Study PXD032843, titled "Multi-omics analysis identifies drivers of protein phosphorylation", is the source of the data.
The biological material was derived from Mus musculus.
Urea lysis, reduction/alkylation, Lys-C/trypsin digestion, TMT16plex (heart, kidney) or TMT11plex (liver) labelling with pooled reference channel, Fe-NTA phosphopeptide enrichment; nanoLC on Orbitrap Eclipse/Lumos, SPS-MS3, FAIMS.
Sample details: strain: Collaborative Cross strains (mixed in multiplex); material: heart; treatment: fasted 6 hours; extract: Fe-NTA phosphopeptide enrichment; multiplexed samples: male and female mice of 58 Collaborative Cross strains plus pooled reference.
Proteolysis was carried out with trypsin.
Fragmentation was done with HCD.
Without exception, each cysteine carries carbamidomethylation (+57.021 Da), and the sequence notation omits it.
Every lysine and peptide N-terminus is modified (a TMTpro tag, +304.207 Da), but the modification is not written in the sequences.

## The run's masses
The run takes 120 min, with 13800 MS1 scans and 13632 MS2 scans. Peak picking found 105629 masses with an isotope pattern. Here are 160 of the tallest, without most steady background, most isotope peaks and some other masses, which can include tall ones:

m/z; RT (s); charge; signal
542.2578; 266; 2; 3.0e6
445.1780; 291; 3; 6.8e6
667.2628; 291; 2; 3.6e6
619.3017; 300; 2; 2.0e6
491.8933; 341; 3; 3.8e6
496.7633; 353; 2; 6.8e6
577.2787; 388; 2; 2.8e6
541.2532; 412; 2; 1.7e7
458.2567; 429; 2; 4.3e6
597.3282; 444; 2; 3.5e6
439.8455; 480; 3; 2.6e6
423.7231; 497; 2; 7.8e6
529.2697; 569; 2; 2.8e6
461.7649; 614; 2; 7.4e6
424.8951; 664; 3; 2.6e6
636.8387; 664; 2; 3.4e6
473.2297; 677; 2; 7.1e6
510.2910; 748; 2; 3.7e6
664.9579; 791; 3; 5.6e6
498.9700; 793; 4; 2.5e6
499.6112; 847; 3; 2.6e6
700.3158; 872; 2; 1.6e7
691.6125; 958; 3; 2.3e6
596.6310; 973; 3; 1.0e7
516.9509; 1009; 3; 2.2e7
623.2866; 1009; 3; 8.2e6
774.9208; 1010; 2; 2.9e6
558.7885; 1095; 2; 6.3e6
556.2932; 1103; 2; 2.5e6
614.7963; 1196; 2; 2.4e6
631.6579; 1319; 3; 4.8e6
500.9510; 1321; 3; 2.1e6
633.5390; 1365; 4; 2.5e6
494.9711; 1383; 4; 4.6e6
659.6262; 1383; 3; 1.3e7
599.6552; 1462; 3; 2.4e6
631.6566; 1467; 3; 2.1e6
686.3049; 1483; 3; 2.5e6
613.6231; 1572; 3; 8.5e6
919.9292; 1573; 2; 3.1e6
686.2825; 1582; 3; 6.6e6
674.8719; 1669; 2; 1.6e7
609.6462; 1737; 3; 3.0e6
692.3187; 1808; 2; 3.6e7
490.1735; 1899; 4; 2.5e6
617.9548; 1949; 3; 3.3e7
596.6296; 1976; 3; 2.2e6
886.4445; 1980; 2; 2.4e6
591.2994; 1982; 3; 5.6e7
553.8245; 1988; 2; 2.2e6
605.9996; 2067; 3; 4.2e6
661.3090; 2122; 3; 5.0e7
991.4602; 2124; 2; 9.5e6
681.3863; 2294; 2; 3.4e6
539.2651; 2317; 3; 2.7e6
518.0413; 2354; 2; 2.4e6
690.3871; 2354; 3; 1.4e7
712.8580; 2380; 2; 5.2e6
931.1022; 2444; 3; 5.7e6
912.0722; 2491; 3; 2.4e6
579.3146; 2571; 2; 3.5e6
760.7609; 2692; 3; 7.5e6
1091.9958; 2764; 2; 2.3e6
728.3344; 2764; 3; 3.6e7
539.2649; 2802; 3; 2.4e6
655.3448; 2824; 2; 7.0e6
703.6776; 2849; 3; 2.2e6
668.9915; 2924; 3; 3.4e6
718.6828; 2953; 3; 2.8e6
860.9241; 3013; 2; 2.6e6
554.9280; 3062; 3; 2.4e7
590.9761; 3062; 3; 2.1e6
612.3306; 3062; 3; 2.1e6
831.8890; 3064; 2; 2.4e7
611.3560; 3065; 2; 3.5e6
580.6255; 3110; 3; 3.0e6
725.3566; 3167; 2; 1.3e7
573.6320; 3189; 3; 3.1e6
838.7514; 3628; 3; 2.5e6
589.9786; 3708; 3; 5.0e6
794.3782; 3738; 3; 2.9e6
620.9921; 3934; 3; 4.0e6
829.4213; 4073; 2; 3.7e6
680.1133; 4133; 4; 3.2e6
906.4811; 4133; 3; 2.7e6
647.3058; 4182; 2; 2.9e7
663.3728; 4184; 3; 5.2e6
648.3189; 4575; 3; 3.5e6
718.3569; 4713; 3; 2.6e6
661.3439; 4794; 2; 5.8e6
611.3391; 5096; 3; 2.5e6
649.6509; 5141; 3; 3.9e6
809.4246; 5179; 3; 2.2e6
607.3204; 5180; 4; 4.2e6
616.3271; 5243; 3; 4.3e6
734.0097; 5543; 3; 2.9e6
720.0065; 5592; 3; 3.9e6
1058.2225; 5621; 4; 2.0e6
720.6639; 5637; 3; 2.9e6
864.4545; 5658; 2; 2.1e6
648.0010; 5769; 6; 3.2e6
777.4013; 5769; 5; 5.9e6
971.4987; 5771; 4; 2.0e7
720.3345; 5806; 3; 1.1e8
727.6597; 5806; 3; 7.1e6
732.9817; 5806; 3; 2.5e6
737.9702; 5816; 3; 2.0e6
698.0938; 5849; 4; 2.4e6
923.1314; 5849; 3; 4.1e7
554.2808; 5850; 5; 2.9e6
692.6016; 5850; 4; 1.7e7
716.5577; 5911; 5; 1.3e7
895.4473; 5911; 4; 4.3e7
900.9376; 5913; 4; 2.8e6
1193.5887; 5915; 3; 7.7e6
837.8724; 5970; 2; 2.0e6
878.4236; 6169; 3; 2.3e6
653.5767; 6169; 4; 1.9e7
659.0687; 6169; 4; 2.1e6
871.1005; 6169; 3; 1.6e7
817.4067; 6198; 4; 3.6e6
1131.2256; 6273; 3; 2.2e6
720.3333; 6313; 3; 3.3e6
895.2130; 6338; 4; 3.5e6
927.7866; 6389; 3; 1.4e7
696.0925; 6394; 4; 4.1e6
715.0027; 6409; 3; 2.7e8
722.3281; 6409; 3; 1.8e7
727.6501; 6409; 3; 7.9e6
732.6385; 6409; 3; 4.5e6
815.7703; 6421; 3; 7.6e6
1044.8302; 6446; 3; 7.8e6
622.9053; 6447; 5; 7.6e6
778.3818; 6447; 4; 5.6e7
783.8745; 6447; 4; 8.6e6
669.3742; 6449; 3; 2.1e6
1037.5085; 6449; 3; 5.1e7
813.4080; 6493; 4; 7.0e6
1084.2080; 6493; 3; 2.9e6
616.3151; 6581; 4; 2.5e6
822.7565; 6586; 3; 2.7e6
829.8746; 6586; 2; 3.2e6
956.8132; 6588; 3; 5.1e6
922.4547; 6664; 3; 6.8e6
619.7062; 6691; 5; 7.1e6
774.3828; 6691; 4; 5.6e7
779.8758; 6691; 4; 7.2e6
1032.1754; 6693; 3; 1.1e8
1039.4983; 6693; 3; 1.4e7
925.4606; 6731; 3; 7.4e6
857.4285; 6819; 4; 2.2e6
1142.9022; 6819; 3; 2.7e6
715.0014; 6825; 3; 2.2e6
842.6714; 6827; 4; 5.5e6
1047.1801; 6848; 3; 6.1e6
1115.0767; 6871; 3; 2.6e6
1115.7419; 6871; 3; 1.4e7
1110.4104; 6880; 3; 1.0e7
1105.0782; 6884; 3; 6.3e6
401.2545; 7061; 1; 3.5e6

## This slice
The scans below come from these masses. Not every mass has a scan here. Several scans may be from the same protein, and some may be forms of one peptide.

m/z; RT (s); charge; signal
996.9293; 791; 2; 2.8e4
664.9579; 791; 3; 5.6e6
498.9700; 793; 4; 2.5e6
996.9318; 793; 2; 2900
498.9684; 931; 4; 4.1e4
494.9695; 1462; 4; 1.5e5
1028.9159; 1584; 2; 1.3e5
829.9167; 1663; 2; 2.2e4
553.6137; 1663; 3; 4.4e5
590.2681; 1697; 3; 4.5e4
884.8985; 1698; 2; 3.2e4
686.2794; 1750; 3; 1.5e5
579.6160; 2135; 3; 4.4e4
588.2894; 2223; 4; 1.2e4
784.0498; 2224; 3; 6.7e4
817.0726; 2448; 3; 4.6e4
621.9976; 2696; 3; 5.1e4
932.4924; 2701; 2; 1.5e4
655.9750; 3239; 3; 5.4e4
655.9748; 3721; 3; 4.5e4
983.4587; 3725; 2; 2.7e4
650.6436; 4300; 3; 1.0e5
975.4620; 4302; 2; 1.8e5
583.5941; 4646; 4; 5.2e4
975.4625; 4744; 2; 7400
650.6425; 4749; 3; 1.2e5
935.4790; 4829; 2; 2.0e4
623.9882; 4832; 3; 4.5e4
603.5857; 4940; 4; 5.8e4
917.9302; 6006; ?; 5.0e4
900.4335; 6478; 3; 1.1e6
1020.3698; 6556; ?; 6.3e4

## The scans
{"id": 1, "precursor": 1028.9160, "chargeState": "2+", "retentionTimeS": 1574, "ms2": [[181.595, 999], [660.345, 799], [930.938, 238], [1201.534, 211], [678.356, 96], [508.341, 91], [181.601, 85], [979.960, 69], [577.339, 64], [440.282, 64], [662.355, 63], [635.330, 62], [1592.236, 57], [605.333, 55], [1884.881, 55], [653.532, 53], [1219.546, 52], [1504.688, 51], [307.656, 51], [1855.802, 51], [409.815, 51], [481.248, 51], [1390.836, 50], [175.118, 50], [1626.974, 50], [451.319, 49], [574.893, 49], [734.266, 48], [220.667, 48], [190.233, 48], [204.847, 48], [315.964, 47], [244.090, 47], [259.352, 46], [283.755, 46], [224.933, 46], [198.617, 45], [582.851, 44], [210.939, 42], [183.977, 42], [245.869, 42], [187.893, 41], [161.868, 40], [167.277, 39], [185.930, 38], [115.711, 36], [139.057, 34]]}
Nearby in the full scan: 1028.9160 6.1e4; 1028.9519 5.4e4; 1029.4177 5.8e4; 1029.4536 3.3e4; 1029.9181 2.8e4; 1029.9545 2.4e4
Ions assigned: 175.118 y1 +R | 605.333 b2 +YH | 662.355 b3 +G | 660.345 y6-H3PO4 | 1201.534 b8-H3PO4 | 440.282 a1 | 577.339 a2
Candidate: YHGHS(ph)MSDPGVS(ph)YR, probability 0.50; else YHGHSMS(ph)DPGVS(ph)YR, probability 0.35
Protein: Pyruvate dehydrogenase E1 component subunit alpha, somatic form, mitochondrial (Pdha1, P35486)

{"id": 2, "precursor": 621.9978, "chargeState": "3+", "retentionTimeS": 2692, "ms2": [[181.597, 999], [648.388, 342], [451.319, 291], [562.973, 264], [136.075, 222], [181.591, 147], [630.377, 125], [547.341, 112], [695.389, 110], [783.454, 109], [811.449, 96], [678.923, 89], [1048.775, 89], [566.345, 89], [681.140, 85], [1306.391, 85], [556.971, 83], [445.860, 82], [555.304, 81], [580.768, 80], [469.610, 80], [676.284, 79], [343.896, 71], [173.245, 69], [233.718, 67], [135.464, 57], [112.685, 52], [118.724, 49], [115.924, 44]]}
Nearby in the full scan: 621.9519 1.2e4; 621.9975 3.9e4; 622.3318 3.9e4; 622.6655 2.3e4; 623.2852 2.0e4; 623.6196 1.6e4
Ions assigned: 451.319 y1 +K | 566.345 y2 +D | 695.389 y3 +E | 547.341 b2 +EL | 648.388 b3 +T | 811.449 b4 +Y | 630.377 b3-H2O | 783.454 a4 | 136.075 imm Y
Candidate: ELTYQTEEDK, probability 0.99
Protein: Myosin-6 (Myh6, Q02566)

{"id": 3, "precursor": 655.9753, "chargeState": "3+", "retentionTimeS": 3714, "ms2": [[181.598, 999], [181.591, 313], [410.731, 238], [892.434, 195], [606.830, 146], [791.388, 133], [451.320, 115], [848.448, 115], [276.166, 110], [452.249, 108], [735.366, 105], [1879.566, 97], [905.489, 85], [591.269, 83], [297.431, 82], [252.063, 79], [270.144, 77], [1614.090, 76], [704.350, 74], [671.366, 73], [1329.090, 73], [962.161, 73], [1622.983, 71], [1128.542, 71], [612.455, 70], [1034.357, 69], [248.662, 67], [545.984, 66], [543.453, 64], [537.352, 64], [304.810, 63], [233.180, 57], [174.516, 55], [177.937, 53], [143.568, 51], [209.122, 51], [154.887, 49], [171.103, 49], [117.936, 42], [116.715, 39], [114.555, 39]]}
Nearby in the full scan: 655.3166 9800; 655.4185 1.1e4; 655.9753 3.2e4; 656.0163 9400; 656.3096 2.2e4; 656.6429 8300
Ions assigned: 276.166 y2 +TR | 591.269 y5 +DAE | 704.350 y6 +L | 791.388 y7 +S | 892.434 y8 +T | 452.249 b1 +M(ox) | 735.366 b4-H3PO4 | 848.448 b5-H3PO4
Candidate: M(ox)VDS(ph)LQTSLDAETR, probability 0.99
Protein: Myosin-6 (Myh6, Q02566) (or a close relative)

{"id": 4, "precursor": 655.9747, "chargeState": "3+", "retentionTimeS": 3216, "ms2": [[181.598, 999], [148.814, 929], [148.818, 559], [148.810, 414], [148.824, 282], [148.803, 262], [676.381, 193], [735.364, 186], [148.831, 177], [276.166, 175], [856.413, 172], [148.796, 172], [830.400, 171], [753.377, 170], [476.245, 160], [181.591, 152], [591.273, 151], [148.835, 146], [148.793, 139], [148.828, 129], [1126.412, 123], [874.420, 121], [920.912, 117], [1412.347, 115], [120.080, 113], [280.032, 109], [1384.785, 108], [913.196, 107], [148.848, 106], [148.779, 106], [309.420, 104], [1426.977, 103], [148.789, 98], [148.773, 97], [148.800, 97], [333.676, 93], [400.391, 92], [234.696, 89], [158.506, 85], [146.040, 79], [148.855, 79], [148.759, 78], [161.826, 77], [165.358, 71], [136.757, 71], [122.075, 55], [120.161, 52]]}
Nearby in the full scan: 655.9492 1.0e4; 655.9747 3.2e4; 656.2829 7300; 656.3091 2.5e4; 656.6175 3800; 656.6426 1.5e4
Ions assigned: 276.166 y2 +TR | 476.245 y4 +AE | 591.273 y5 +D | 753.377 b4 | 874.420 y8-H3PO4 | 735.364 b4-H2O
Candidate: M(ox)VDSLQTS(ph)LDAETR, probability 0.55; else M(ox)VDSLQT(ph)SLDAETR, probability 0.30
Protein: Myosin-6 (Myh6, Q02566) (or a close relative)

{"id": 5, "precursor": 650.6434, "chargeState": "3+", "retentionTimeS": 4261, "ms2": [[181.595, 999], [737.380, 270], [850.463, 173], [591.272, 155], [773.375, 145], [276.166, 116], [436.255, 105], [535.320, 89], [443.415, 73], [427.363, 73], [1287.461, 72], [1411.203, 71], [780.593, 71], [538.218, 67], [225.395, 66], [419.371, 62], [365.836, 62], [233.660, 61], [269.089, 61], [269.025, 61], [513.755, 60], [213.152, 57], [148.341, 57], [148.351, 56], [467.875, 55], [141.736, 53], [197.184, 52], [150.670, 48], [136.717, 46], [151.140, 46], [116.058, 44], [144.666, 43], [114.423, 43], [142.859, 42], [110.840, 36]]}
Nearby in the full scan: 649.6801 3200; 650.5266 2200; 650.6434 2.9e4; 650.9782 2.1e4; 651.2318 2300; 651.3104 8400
Relative to scan 3, this peptide measures about 16.00 Da lighter. Recurring here: scan 3's y2 and y5. Moved by the same mass: that scan's b1 to 436.255.
Ions assigned: 276.166 y2 +TR | 591.272 y5 +DAE | 436.255 b1 +M | 535.320 b2 +V | 737.380 b4 +DS | 850.463 b5 +L | 773.375 y7-H3PO4
Candidate: MVDSLQTS(ph)LDAETR, probability 0.95
Protein: Myosin-6 (Myh6, Q02566) (or a close relative)

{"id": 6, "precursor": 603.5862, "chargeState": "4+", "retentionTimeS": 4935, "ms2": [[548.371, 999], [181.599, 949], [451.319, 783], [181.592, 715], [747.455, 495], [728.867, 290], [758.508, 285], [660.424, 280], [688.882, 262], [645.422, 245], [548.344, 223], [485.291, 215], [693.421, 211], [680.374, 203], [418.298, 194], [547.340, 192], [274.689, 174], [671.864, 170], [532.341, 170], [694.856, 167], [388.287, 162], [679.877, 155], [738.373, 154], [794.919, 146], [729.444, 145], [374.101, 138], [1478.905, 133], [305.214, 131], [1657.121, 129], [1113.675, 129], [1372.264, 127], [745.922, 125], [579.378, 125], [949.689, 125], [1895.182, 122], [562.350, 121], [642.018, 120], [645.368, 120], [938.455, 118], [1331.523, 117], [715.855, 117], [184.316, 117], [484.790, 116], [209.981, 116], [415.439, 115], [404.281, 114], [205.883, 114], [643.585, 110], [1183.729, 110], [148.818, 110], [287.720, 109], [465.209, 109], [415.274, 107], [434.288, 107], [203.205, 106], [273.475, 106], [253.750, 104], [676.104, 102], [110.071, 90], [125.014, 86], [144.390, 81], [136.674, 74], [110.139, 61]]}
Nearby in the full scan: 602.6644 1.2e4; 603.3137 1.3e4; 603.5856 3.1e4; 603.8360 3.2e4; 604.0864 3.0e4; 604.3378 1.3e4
Ions assigned: 451.319 y1 +K | 579.378 y2 +Q | 693.421 y3 +N | 404.281 b1 +V | 532.341 b2 +Q | 645.422 b3 +L | 758.508 b4 +L | 434.288 y1-NH3 | 562.350 y2-NH3 | 110.071 imm H | 305.214 cleaved tag
Candidate: VQLLHS(ph)QNTSLINQK, probability 0.55; else VQLLHSQNTS(ph)LINQK, probability 0.30; else VQLLHSQNT(ph)SLINQK, probability 0.15
Protein: Myosin-6 (Myh6, Q02566) (or a close relative)

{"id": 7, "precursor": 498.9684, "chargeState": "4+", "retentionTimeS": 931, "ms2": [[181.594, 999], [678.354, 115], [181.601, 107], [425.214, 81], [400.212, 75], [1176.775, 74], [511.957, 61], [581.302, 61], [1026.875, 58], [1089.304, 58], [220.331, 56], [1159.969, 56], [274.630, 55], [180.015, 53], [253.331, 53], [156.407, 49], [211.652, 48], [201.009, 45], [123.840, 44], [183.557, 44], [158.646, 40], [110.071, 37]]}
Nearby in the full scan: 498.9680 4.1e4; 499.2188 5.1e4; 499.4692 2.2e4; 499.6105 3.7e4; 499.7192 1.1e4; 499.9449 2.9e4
Ions assigned: 425.214 y3 +SYR | 581.302 y5 +GV | 678.354 y6 +P | 400.212 b4^2+ | 110.071 imm H
Candidate: YHGHSM(ox)S(ph)DPGVSYR, probability 0.45; else YHGHS(ph)M(ox)SDPGVSYR, probability 0.30; else Y(ph)HGHSM(ox)SDPGVSYR, probability 0.10
Protein: Pyruvate dehydrogenase E1 component subunit alpha, somatic form, mitochondrial (Pdha1, P35486)

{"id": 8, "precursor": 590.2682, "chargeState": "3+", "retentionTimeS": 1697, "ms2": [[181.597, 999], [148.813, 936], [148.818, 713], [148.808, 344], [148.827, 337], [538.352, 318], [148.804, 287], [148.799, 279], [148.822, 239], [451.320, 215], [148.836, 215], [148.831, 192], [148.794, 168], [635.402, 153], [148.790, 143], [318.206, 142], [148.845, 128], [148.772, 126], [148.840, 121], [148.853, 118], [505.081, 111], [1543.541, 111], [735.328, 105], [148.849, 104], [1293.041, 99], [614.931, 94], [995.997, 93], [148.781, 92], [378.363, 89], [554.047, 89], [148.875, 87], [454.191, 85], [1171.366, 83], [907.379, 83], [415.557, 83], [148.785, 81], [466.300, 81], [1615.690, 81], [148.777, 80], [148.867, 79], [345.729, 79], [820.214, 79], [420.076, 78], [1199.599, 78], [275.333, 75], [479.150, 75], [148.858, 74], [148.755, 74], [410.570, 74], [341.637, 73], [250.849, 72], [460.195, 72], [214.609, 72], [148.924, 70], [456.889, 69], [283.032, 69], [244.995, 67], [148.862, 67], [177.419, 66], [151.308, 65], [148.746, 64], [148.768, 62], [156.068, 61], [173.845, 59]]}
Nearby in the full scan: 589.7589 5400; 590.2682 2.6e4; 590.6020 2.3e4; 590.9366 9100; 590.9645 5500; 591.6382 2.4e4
Ions assigned: 451.320 y1 +K | 538.352 y2 +S | 635.402 y3 +P | 318.206 y3^2+ | 735.328 b4-H3PO4 | 907.379 b6-H3PO4
Candidate: DMS(ph)DDGEPSK, probability 0.90
Protein: Actin filament-associated protein 1-like 1 (Afap1l1, Q8BZI0)

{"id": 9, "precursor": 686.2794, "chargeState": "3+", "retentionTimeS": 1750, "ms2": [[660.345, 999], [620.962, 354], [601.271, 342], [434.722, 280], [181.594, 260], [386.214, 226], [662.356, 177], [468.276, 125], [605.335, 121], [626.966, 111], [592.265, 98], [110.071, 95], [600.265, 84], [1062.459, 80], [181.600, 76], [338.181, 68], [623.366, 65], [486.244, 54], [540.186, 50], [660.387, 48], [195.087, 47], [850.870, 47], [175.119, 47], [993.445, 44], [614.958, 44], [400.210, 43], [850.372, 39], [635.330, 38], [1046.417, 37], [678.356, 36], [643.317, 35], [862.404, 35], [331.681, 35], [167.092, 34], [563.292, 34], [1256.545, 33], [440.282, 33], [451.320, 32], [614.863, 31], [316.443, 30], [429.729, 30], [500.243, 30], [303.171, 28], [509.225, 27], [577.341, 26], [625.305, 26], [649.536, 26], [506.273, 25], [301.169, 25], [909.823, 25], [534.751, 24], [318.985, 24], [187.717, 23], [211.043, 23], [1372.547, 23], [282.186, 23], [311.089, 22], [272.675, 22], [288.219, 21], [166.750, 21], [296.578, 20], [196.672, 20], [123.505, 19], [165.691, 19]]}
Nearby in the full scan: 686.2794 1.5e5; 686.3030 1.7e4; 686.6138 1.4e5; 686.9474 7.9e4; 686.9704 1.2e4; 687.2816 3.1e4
Ions assigned: 175.119 y1 +R | 338.181 y2 +Y | 468.276 b1 +Y | 605.335 b2 +H | 303.171 b2^2+ | 662.356 b3 +G | 331.681 b3^2+ | 400.210 b4^2+ +H | 506.273 y4-H3PO4 | 563.292 y5-H3PO4 | 660.345 y6-H3PO4 | 862.404 y8-H3PO4 | 993.445 y9-H3PO4 | 434.722 b5-H3PO4^2+ | 500.243 b6-H3PO4^2+ | 601.271 b8-H3PO4^2+ | 440.282 a1 | 577.341 a2 | 167.092 internal-HG-CO | 195.087 internal-HG | 110.071 imm H
Candidate: YHGHS(ph)MSDPGVS(ph)YR, probability 0.99
Protein: Pyruvate dehydrogenase E1 component subunit alpha, somatic form, mitochondrial (Pdha1, P35486)

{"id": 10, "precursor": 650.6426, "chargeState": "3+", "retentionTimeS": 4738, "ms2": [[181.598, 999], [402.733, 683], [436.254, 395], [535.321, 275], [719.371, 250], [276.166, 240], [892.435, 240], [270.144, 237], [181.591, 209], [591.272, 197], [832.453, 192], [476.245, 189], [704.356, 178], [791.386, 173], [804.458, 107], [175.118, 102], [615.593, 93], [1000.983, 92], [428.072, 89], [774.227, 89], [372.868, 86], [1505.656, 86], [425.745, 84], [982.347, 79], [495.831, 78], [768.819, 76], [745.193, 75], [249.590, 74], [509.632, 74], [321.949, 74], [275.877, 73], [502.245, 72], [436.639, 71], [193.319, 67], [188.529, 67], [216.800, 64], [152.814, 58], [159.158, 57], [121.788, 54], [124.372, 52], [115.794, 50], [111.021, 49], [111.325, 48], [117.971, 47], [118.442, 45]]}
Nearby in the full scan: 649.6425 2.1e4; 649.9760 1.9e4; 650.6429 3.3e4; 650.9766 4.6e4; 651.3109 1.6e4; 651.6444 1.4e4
Same precursor as scan 5, but 8 min later. A modification may sit on another residue here, which would move the fragments between the two sites. The peaks in common include that scan's b1, b2, y2 and y5.
Ions assigned: 175.118 y1 +R | 276.166 y2 +T | 476.245 y4 +AE | 591.272 y5 +D | 704.356 y6 +L | 791.386 y7 +S | 892.435 y8 +T | 436.254 b1 +M | 535.321 b2 +V | 719.371 b4-H3PO4 | 832.453 b5-H3PO4
Candidate: MVDS(ph)LQTSLDAETR, probability 0.99
Protein: Myosin-6 (Myh6, Q02566) (or a close relative)

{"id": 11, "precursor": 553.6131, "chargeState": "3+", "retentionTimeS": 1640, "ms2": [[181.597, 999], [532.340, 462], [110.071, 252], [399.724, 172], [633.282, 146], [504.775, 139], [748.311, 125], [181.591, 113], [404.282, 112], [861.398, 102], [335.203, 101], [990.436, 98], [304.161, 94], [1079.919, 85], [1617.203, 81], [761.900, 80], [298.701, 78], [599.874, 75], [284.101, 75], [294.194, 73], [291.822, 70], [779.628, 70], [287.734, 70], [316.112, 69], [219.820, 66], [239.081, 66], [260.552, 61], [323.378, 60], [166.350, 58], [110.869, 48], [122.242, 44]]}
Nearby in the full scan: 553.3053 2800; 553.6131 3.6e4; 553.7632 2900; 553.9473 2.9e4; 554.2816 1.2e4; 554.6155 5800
Ions assigned: 304.161 y2 +ER | 633.282 y5 +EAE | 748.311 y6 +D | 861.398 y7 +L | 990.436 y8 +E | 404.282 b1 +V | 532.340 b2 +Q | 335.203 b3^2+ +H | 399.724 b4^2+ +E | 504.775 b6-H2O^2+ | 316.112 internal-DEA | 110.071 imm H
Candidate: VQHELDEAEER, probability 0.99
Protein: Myosin-6 (Myh6, Q02566) (or a close relative)

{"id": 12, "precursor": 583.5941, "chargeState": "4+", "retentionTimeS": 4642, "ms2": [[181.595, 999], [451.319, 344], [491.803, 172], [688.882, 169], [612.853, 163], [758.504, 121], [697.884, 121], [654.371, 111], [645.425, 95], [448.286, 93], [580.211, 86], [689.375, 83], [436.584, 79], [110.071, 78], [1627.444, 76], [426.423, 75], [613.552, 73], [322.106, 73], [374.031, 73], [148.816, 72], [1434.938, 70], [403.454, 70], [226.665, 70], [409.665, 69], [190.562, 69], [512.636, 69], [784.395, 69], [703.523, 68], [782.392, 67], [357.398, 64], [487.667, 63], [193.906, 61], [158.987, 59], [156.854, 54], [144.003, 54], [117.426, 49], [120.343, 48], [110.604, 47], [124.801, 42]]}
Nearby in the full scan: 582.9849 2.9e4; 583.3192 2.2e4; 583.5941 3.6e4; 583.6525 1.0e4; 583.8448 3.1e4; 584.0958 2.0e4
Ions assigned: 451.319 y1 +K | 645.425 b3 +VQL | 758.504 b4 +L | 448.286 b5^2+ +H | 491.803 b6^2+ +S | 612.853 b8^2+ +QN | 654.371 b9-H2O^2+ | 697.884 b10-H2O^2+ | 110.071 imm H
Candidate: VQLLHSQNTSLINQK, probability 0.90
Protein: Myosin-6 (Myh6, Q02566) (or a close relative)

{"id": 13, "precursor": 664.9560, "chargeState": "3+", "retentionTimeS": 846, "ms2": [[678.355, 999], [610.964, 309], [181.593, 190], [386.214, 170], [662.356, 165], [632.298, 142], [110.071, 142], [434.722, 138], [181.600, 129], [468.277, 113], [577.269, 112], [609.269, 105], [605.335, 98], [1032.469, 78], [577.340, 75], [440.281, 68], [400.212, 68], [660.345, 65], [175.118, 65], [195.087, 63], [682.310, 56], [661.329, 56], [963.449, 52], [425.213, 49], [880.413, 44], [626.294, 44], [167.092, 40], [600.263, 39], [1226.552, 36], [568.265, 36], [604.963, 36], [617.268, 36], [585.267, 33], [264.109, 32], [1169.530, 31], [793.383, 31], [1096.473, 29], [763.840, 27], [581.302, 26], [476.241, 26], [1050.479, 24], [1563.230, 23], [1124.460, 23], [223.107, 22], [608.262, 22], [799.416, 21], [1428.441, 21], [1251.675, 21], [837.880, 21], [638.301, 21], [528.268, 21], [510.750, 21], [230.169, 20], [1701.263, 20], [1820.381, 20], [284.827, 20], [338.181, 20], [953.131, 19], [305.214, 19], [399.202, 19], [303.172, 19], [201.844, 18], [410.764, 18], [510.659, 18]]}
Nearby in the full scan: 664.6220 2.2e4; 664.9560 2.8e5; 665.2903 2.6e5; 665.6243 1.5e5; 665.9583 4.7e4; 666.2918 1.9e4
Relative to scan 9, the neutral mass is about 63.97 Da lighter. Recurring here: that scan's b1, b2, b2^2+, b3, b4^2+, y1 and y2.
Ions assigned: 175.118 y1 +R | 338.181 y2 +Y | 425.213 y3 +S | 581.302 y5 +GV | 678.355 y6 +P | 793.383 y7 +D | 880.413 y8 +S | 468.277 b1 +Y | 605.335 b2 +H | 303.172 b2^2+ | 662.356 b3 +G | 799.416 b4 +H | 400.212 b4^2+ | 660.345 y6-H2O | 661.329 y6-NH3 | 963.449 y9-CH4SO | 1096.473 y10-H3PO4 | 617.268 y11-H3PO4^2+ | 434.722 b5-H3PO4^2+ | 609.269 b8-H3PO4^2+ | 440.281 a1 | 577.340 a2 | 632.298 precursor-H3PO4^3+ | 167.092 internal-HG-CO | 195.087 internal-HG | 110.071 imm H | 305.214 cleaved tag
Candidate: YHGHS(ph)M(ox)SDPGVSYR, probability 0.99
Protein: Pyruvate dehydrogenase E1 component subunit alpha, somatic form, mitochondrial (Pdha1, P35486)

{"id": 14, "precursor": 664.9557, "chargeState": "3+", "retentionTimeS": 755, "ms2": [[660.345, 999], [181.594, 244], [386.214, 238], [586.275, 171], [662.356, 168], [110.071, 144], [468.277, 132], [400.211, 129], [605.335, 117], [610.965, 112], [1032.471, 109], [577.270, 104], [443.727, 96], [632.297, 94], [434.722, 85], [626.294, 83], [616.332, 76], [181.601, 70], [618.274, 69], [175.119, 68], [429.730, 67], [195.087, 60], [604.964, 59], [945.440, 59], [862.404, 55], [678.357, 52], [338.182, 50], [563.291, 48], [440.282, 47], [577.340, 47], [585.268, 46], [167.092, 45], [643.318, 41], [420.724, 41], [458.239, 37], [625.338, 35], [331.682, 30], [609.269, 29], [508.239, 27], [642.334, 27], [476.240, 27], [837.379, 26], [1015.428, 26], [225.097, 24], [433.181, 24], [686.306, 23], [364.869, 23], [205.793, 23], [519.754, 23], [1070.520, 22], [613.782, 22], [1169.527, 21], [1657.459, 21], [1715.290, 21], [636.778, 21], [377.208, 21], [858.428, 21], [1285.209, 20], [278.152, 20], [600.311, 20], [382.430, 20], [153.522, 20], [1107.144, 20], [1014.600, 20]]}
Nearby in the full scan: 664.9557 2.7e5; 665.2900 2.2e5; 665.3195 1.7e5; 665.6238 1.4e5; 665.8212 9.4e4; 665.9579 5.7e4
Same precursor as scan 13, but 2 min earlier. A modification may sit on another residue here, which would move the fragments between the two sites. Recurring here: that scan's b1, b2, b3, b4^2+, y1 and y2.
Ions assigned: 175.119 y1 +R | 338.182 y2 +Y | 468.277 b1 +Y | 605.335 b2 +H | 662.356 b3 +G | 331.682 b3^2+ | 400.211 b4^2+ +H | 443.727 b5^2+ +S | 618.274 b8^2+ +M(ox)SD | 563.291 y5-H3PO4 | 660.345 y6-H3PO4 | 862.404 y8-H3PO4 | 434.722 b5-H2O^2+ | 508.239 b6-H2O^2+ | 609.269 b8-H2O^2+ | 686.306 b10-H2O^2+ | 440.282 a1 | 577.340 a2 | 632.297 precursor-H3PO4^3+ | 167.092 internal-HG-CO | 195.087 internal-HG | 225.097 internal-HS | 110.071 imm H
Candidate: YHGHSM(ox)SDPGVS(ph)YR, probability 0.60; else YHGHSM(ox)S(ph)DPGVSYR, probability 0.20; else YHGHS(ph)M(ox)SDPGVSYR, probability 0.15
Protein: Pyruvate dehydrogenase E1 component subunit alpha, somatic form, mitochondrial (Pdha1, P35486)

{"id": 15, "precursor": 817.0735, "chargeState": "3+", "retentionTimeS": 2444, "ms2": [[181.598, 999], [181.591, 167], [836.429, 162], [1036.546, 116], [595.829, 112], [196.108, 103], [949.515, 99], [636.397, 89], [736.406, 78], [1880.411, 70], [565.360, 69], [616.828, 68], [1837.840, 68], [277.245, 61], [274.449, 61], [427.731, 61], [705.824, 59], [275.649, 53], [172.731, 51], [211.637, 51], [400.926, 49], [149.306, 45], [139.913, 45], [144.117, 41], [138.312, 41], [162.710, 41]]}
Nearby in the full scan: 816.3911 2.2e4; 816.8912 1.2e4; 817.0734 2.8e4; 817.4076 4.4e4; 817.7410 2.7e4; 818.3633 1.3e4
Ions assigned: 565.360 y2 +NK | 636.397 y3 +A | 836.429 b5 | 949.515 b6 +L | 1036.546 b7 +S
Candidate: ETATELSGS(ph)PPSNGTANK, probability 0.70; else ETATELSGSPPS(ph)NGTANK, probability 0.10; else ETATELSGSPPSNGT(ph)ANK, probability 0.05
Protein: Isoform 2 of CUGBP Elav-like family member 2 (Celf2, Q9Z0H4-2) (or a close relative)

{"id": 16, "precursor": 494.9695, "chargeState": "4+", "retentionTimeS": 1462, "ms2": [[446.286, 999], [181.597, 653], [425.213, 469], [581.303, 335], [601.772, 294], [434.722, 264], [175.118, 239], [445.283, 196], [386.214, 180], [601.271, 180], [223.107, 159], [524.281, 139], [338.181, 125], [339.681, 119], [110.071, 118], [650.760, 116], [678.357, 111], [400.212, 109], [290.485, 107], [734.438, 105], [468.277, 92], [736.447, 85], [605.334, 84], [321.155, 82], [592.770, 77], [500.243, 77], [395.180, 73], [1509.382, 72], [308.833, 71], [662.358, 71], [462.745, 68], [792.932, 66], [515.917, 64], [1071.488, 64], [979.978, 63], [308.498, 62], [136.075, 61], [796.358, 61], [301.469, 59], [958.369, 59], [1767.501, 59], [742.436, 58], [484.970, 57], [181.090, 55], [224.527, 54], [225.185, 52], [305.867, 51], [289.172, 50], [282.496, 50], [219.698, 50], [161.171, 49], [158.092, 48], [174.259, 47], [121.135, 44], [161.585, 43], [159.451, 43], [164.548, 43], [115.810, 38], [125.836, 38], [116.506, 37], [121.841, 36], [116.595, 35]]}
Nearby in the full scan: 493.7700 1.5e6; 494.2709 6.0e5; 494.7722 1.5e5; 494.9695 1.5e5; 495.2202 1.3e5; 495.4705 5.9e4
Relative to scan 9, the neutral mass is about 79.97 Da lighter. The peaks in common include that scan's b1, b2, b3, b4^2+, y1 and y2.
Ions assigned: 175.118 y1 +R | 338.181 y2 +Y | 425.213 y3 +S | 524.281 y4 +V | 581.303 y5 +G | 678.357 y6 +P | 339.681 y6^2+ | 468.277 b1 +Y | 605.334 b2 +H | 662.358 b3 +G | 400.212 b4^2+ +H | 158.092 y1-NH3 | 321.155 y2-NH3 | 434.722 b5-H3PO4^2+ | 500.243 b6-H3PO4^2+ | 601.271 b8-H3PO4^2+ | 110.071 imm H | 136.075 imm Y
Candidate: YHGHS(ph)MSDPGVSYR, probability 0.98
Protein: Pyruvate dehydrogenase E1 component subunit alpha, somatic form, mitochondrial (Pdha1, P35486)

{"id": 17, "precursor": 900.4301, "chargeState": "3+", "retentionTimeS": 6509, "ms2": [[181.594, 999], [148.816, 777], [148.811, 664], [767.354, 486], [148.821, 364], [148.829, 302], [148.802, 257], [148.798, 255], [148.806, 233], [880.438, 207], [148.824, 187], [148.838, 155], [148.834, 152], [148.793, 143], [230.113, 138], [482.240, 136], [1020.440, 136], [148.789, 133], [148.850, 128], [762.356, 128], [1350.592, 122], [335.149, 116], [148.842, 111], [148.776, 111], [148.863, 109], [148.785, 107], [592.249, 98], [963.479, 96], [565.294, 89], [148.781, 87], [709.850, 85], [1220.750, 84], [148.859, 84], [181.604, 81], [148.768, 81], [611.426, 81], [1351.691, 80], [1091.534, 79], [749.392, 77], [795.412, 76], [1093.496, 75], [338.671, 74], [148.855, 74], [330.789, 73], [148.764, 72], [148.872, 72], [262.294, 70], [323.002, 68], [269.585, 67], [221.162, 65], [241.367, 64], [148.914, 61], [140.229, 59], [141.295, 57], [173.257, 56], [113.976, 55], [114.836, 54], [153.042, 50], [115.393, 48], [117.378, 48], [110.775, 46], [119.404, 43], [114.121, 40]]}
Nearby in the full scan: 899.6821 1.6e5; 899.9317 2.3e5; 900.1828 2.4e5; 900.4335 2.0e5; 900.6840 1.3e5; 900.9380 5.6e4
Ions assigned: 335.149 y2 +CR | 592.249 y4 +QE | 762.356 y6 +AV | 1020.440 y8 +EE | 565.294 b2 +ME | 767.354 b4 +SD | 880.438 b5 +L | 963.479 b6-H2O | 1091.534 b7-H2O
Candidate: MESDLTQLQTEVEEAVQECR, probability 0.90
Protein: Myosin-6 (Myh6, Q02566)

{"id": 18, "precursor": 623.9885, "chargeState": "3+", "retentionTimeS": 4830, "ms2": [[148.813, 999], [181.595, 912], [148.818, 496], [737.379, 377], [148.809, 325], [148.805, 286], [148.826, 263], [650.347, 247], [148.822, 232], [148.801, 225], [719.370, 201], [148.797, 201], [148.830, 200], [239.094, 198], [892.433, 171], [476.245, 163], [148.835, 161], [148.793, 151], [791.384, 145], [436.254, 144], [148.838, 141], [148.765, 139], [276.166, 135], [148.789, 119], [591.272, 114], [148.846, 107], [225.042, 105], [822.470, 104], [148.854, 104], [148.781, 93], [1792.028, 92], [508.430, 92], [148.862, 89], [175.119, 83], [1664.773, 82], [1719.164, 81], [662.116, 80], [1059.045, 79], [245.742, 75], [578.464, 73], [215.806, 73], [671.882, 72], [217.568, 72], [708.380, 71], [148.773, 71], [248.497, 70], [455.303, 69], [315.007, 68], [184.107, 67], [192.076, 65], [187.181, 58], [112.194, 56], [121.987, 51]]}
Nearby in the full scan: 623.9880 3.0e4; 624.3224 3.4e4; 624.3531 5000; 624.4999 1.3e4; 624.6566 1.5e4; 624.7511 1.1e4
Against scan 10, this peptide measures about 79.96 Da lighter. Recurring here: that scan's b1, y1, y2, y4, y5, y7 and y8.
Ions assigned: 175.119 y1 +R | 276.166 y2 +T | 476.245 y4 +AE | 591.272 y5 +D | 791.384 y7 +SL | 892.433 y8 +T | 436.254 b1 +M | 650.347 b3 +VD | 737.379 b4 +S | 719.370 b4-H2O
Candidate: MVDSLQTSLDAETR, probability 0.99
Protein: Myosin-6 (Myh6, Q02566) (or a close relative)

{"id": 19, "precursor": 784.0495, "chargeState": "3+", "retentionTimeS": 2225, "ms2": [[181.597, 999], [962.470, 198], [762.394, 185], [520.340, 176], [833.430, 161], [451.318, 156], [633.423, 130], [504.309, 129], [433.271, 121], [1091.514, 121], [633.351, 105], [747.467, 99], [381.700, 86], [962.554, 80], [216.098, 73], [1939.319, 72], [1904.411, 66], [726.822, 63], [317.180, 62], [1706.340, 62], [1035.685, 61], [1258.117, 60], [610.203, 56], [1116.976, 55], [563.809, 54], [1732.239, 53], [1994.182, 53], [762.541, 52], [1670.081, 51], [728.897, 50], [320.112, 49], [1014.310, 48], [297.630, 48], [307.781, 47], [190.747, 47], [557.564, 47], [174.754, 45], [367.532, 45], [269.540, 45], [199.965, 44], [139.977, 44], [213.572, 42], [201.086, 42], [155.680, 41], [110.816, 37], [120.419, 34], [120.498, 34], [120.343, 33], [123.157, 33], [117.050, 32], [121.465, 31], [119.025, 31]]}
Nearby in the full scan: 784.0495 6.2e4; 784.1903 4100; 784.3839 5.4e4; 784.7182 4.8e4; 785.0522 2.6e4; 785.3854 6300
Ions assigned: 451.318 y1 +K | 433.271 b1 +Q | 504.309 b2 +A | 633.351 b3 +E | 762.394 b4 +E | 833.430 b5 +A | 962.470 b6 +E | 1091.514 b7 +E | 520.340 y2-H3PO4 | 633.423 y3-H3PO4 | 747.467 y4-H3PO4 | 962.554 y6-H3PO4
Candidate: QAEEAEEQANTNLS(ph)K, probability 0.99
Protein: Myosin-6 (Myh6, Q02566) (or a close relative)

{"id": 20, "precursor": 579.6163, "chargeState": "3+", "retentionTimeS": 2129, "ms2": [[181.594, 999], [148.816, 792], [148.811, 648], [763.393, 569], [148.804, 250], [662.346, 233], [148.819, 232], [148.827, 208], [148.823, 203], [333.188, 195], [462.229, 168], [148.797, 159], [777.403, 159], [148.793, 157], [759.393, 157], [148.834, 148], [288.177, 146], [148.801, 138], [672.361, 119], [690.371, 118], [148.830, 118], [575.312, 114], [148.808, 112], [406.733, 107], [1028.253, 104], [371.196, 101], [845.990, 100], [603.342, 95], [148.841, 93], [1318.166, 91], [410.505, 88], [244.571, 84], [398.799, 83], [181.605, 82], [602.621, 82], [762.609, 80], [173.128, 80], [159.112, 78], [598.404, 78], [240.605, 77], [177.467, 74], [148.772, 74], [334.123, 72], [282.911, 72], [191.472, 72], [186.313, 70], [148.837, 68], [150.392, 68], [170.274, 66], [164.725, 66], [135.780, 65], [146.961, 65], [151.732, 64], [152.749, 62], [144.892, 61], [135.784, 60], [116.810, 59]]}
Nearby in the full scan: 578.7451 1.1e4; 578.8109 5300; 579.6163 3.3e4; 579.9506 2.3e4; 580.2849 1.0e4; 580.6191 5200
Ions assigned: 333.188 y3 +GTR | 462.229 y4 +E | 575.312 y5 +L | 662.346 y6 +S | 763.393 y7 +T | 603.342 b4-H3PO4 | 690.371 b5-H3PO4 | 777.403 b6-H3PO4
Candidate: TAS(ph)GSSVTSLEGTR, probability 0.35; else T(ph)ASGSSVTSLEGTR, probability 0.25; else TASGS(ph)SVTSLEGTR, probability 0.20; else TASGSS(ph)VTSLEGTR, probability 0.10
Protein: Protein NDRG1 (Ndrg1, Q62433)

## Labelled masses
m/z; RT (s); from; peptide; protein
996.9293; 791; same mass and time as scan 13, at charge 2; YHGHS(ph)M(ox)SDPGVSYR; Pdha1
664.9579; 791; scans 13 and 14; YHGHS(ph)M(ox)SDPGVSYR; Pdha1
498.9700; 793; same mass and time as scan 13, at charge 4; YHGHS(ph)M(ox)SDPGVSYR; Pdha1
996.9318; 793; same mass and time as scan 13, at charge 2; YHGHS(ph)M(ox)SDPGVSYR; Pdha1
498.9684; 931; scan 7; YHGHSM(ox)S(ph)DPGVSYR (site uncertain); Pdha1
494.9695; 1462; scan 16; YHGHS(ph)MSDPGVSYR; Pdha1
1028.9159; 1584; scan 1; YHGHS(ph)MSDPGVS(ph)YR (site uncertain); Pdha1
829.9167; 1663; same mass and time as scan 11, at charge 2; VQHELDEAEER; Myh6 (or a close relative)
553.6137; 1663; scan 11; VQHELDEAEER; Myh6 (or a close relative)
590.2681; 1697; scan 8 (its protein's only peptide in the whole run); DMS(ph)DDGEPSK; Afap1l1 (rests on one peptide)
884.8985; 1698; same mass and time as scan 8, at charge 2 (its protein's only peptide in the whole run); DMS(ph)DDGEPSK; Afap1l1 (rests on one peptide)
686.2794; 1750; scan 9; YHGHS(ph)MSDPGVS(ph)YR; Pdha1
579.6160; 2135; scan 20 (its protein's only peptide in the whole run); TAS(ph)GSSVTSLEGTR (site uncertain); Ndrg1 (rests on one peptide)
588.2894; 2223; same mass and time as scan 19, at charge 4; QAEEAEEQANTNLS(ph)K; Myh6 (or a close relative)
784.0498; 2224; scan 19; QAEEAEEQANTNLS(ph)K; Myh6 (or a close relative)
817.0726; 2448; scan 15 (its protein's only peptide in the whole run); ETATELSGS(ph)PPSNGTANK (site uncertain); Celf2 (or a close relative) (rests on one peptide)
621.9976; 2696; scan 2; ELTYQTEEDK; Myh6
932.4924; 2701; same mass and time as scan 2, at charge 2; ELTYQTEEDK; Myh6
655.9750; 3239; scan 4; M(ox)VDSLQTS(ph)LDAETR (site uncertain); Myh6 (or a close relative)
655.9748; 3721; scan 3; M(ox)VDS(ph)LQTSLDAETR; Myh6 (or a close relative)
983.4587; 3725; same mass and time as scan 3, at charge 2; M(ox)VDS(ph)LQTSLDAETR; Myh6 (or a close relative)
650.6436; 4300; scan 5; MVDSLQTS(ph)LDAETR; Myh6 (or a close relative)
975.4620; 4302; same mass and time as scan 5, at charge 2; MVDSLQTS(ph)LDAETR; Myh6 (or a close relative)
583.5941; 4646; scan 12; VQLLHSQNTSLINQK; Myh6 (or a close relative)
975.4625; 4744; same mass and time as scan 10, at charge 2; MVDS(ph)LQTSLDAETR; Myh6 (or a close relative)
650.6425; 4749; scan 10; MVDS(ph)LQTSLDAETR; Myh6 (or a close relative)
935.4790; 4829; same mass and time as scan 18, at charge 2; MVDSLQTSLDAETR; Myh6 (or a close relative)
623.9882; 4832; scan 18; MVDSLQTSLDAETR; Myh6 (or a close relative)
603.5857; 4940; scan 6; VQLLHS(ph)QNTSLINQK (site uncertain); Myh6 (or a close relative)
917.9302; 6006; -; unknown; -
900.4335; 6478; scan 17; MESDLTQLQTEVEEAVQECR; Myh6
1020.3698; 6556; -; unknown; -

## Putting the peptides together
- Scans 2, 3, 4, 5, 6, 10, 11, 12, 17, 18 and 19: 6 peptides of Myosin-6 (Myh6, Q02566). These scans cover residues 1595-1608, 1715-1729, 1732-1751, 1851-1860, 1883-1897 and 1901-1911 of its 1938 residues. 4 of the peptides could also come from a close relative.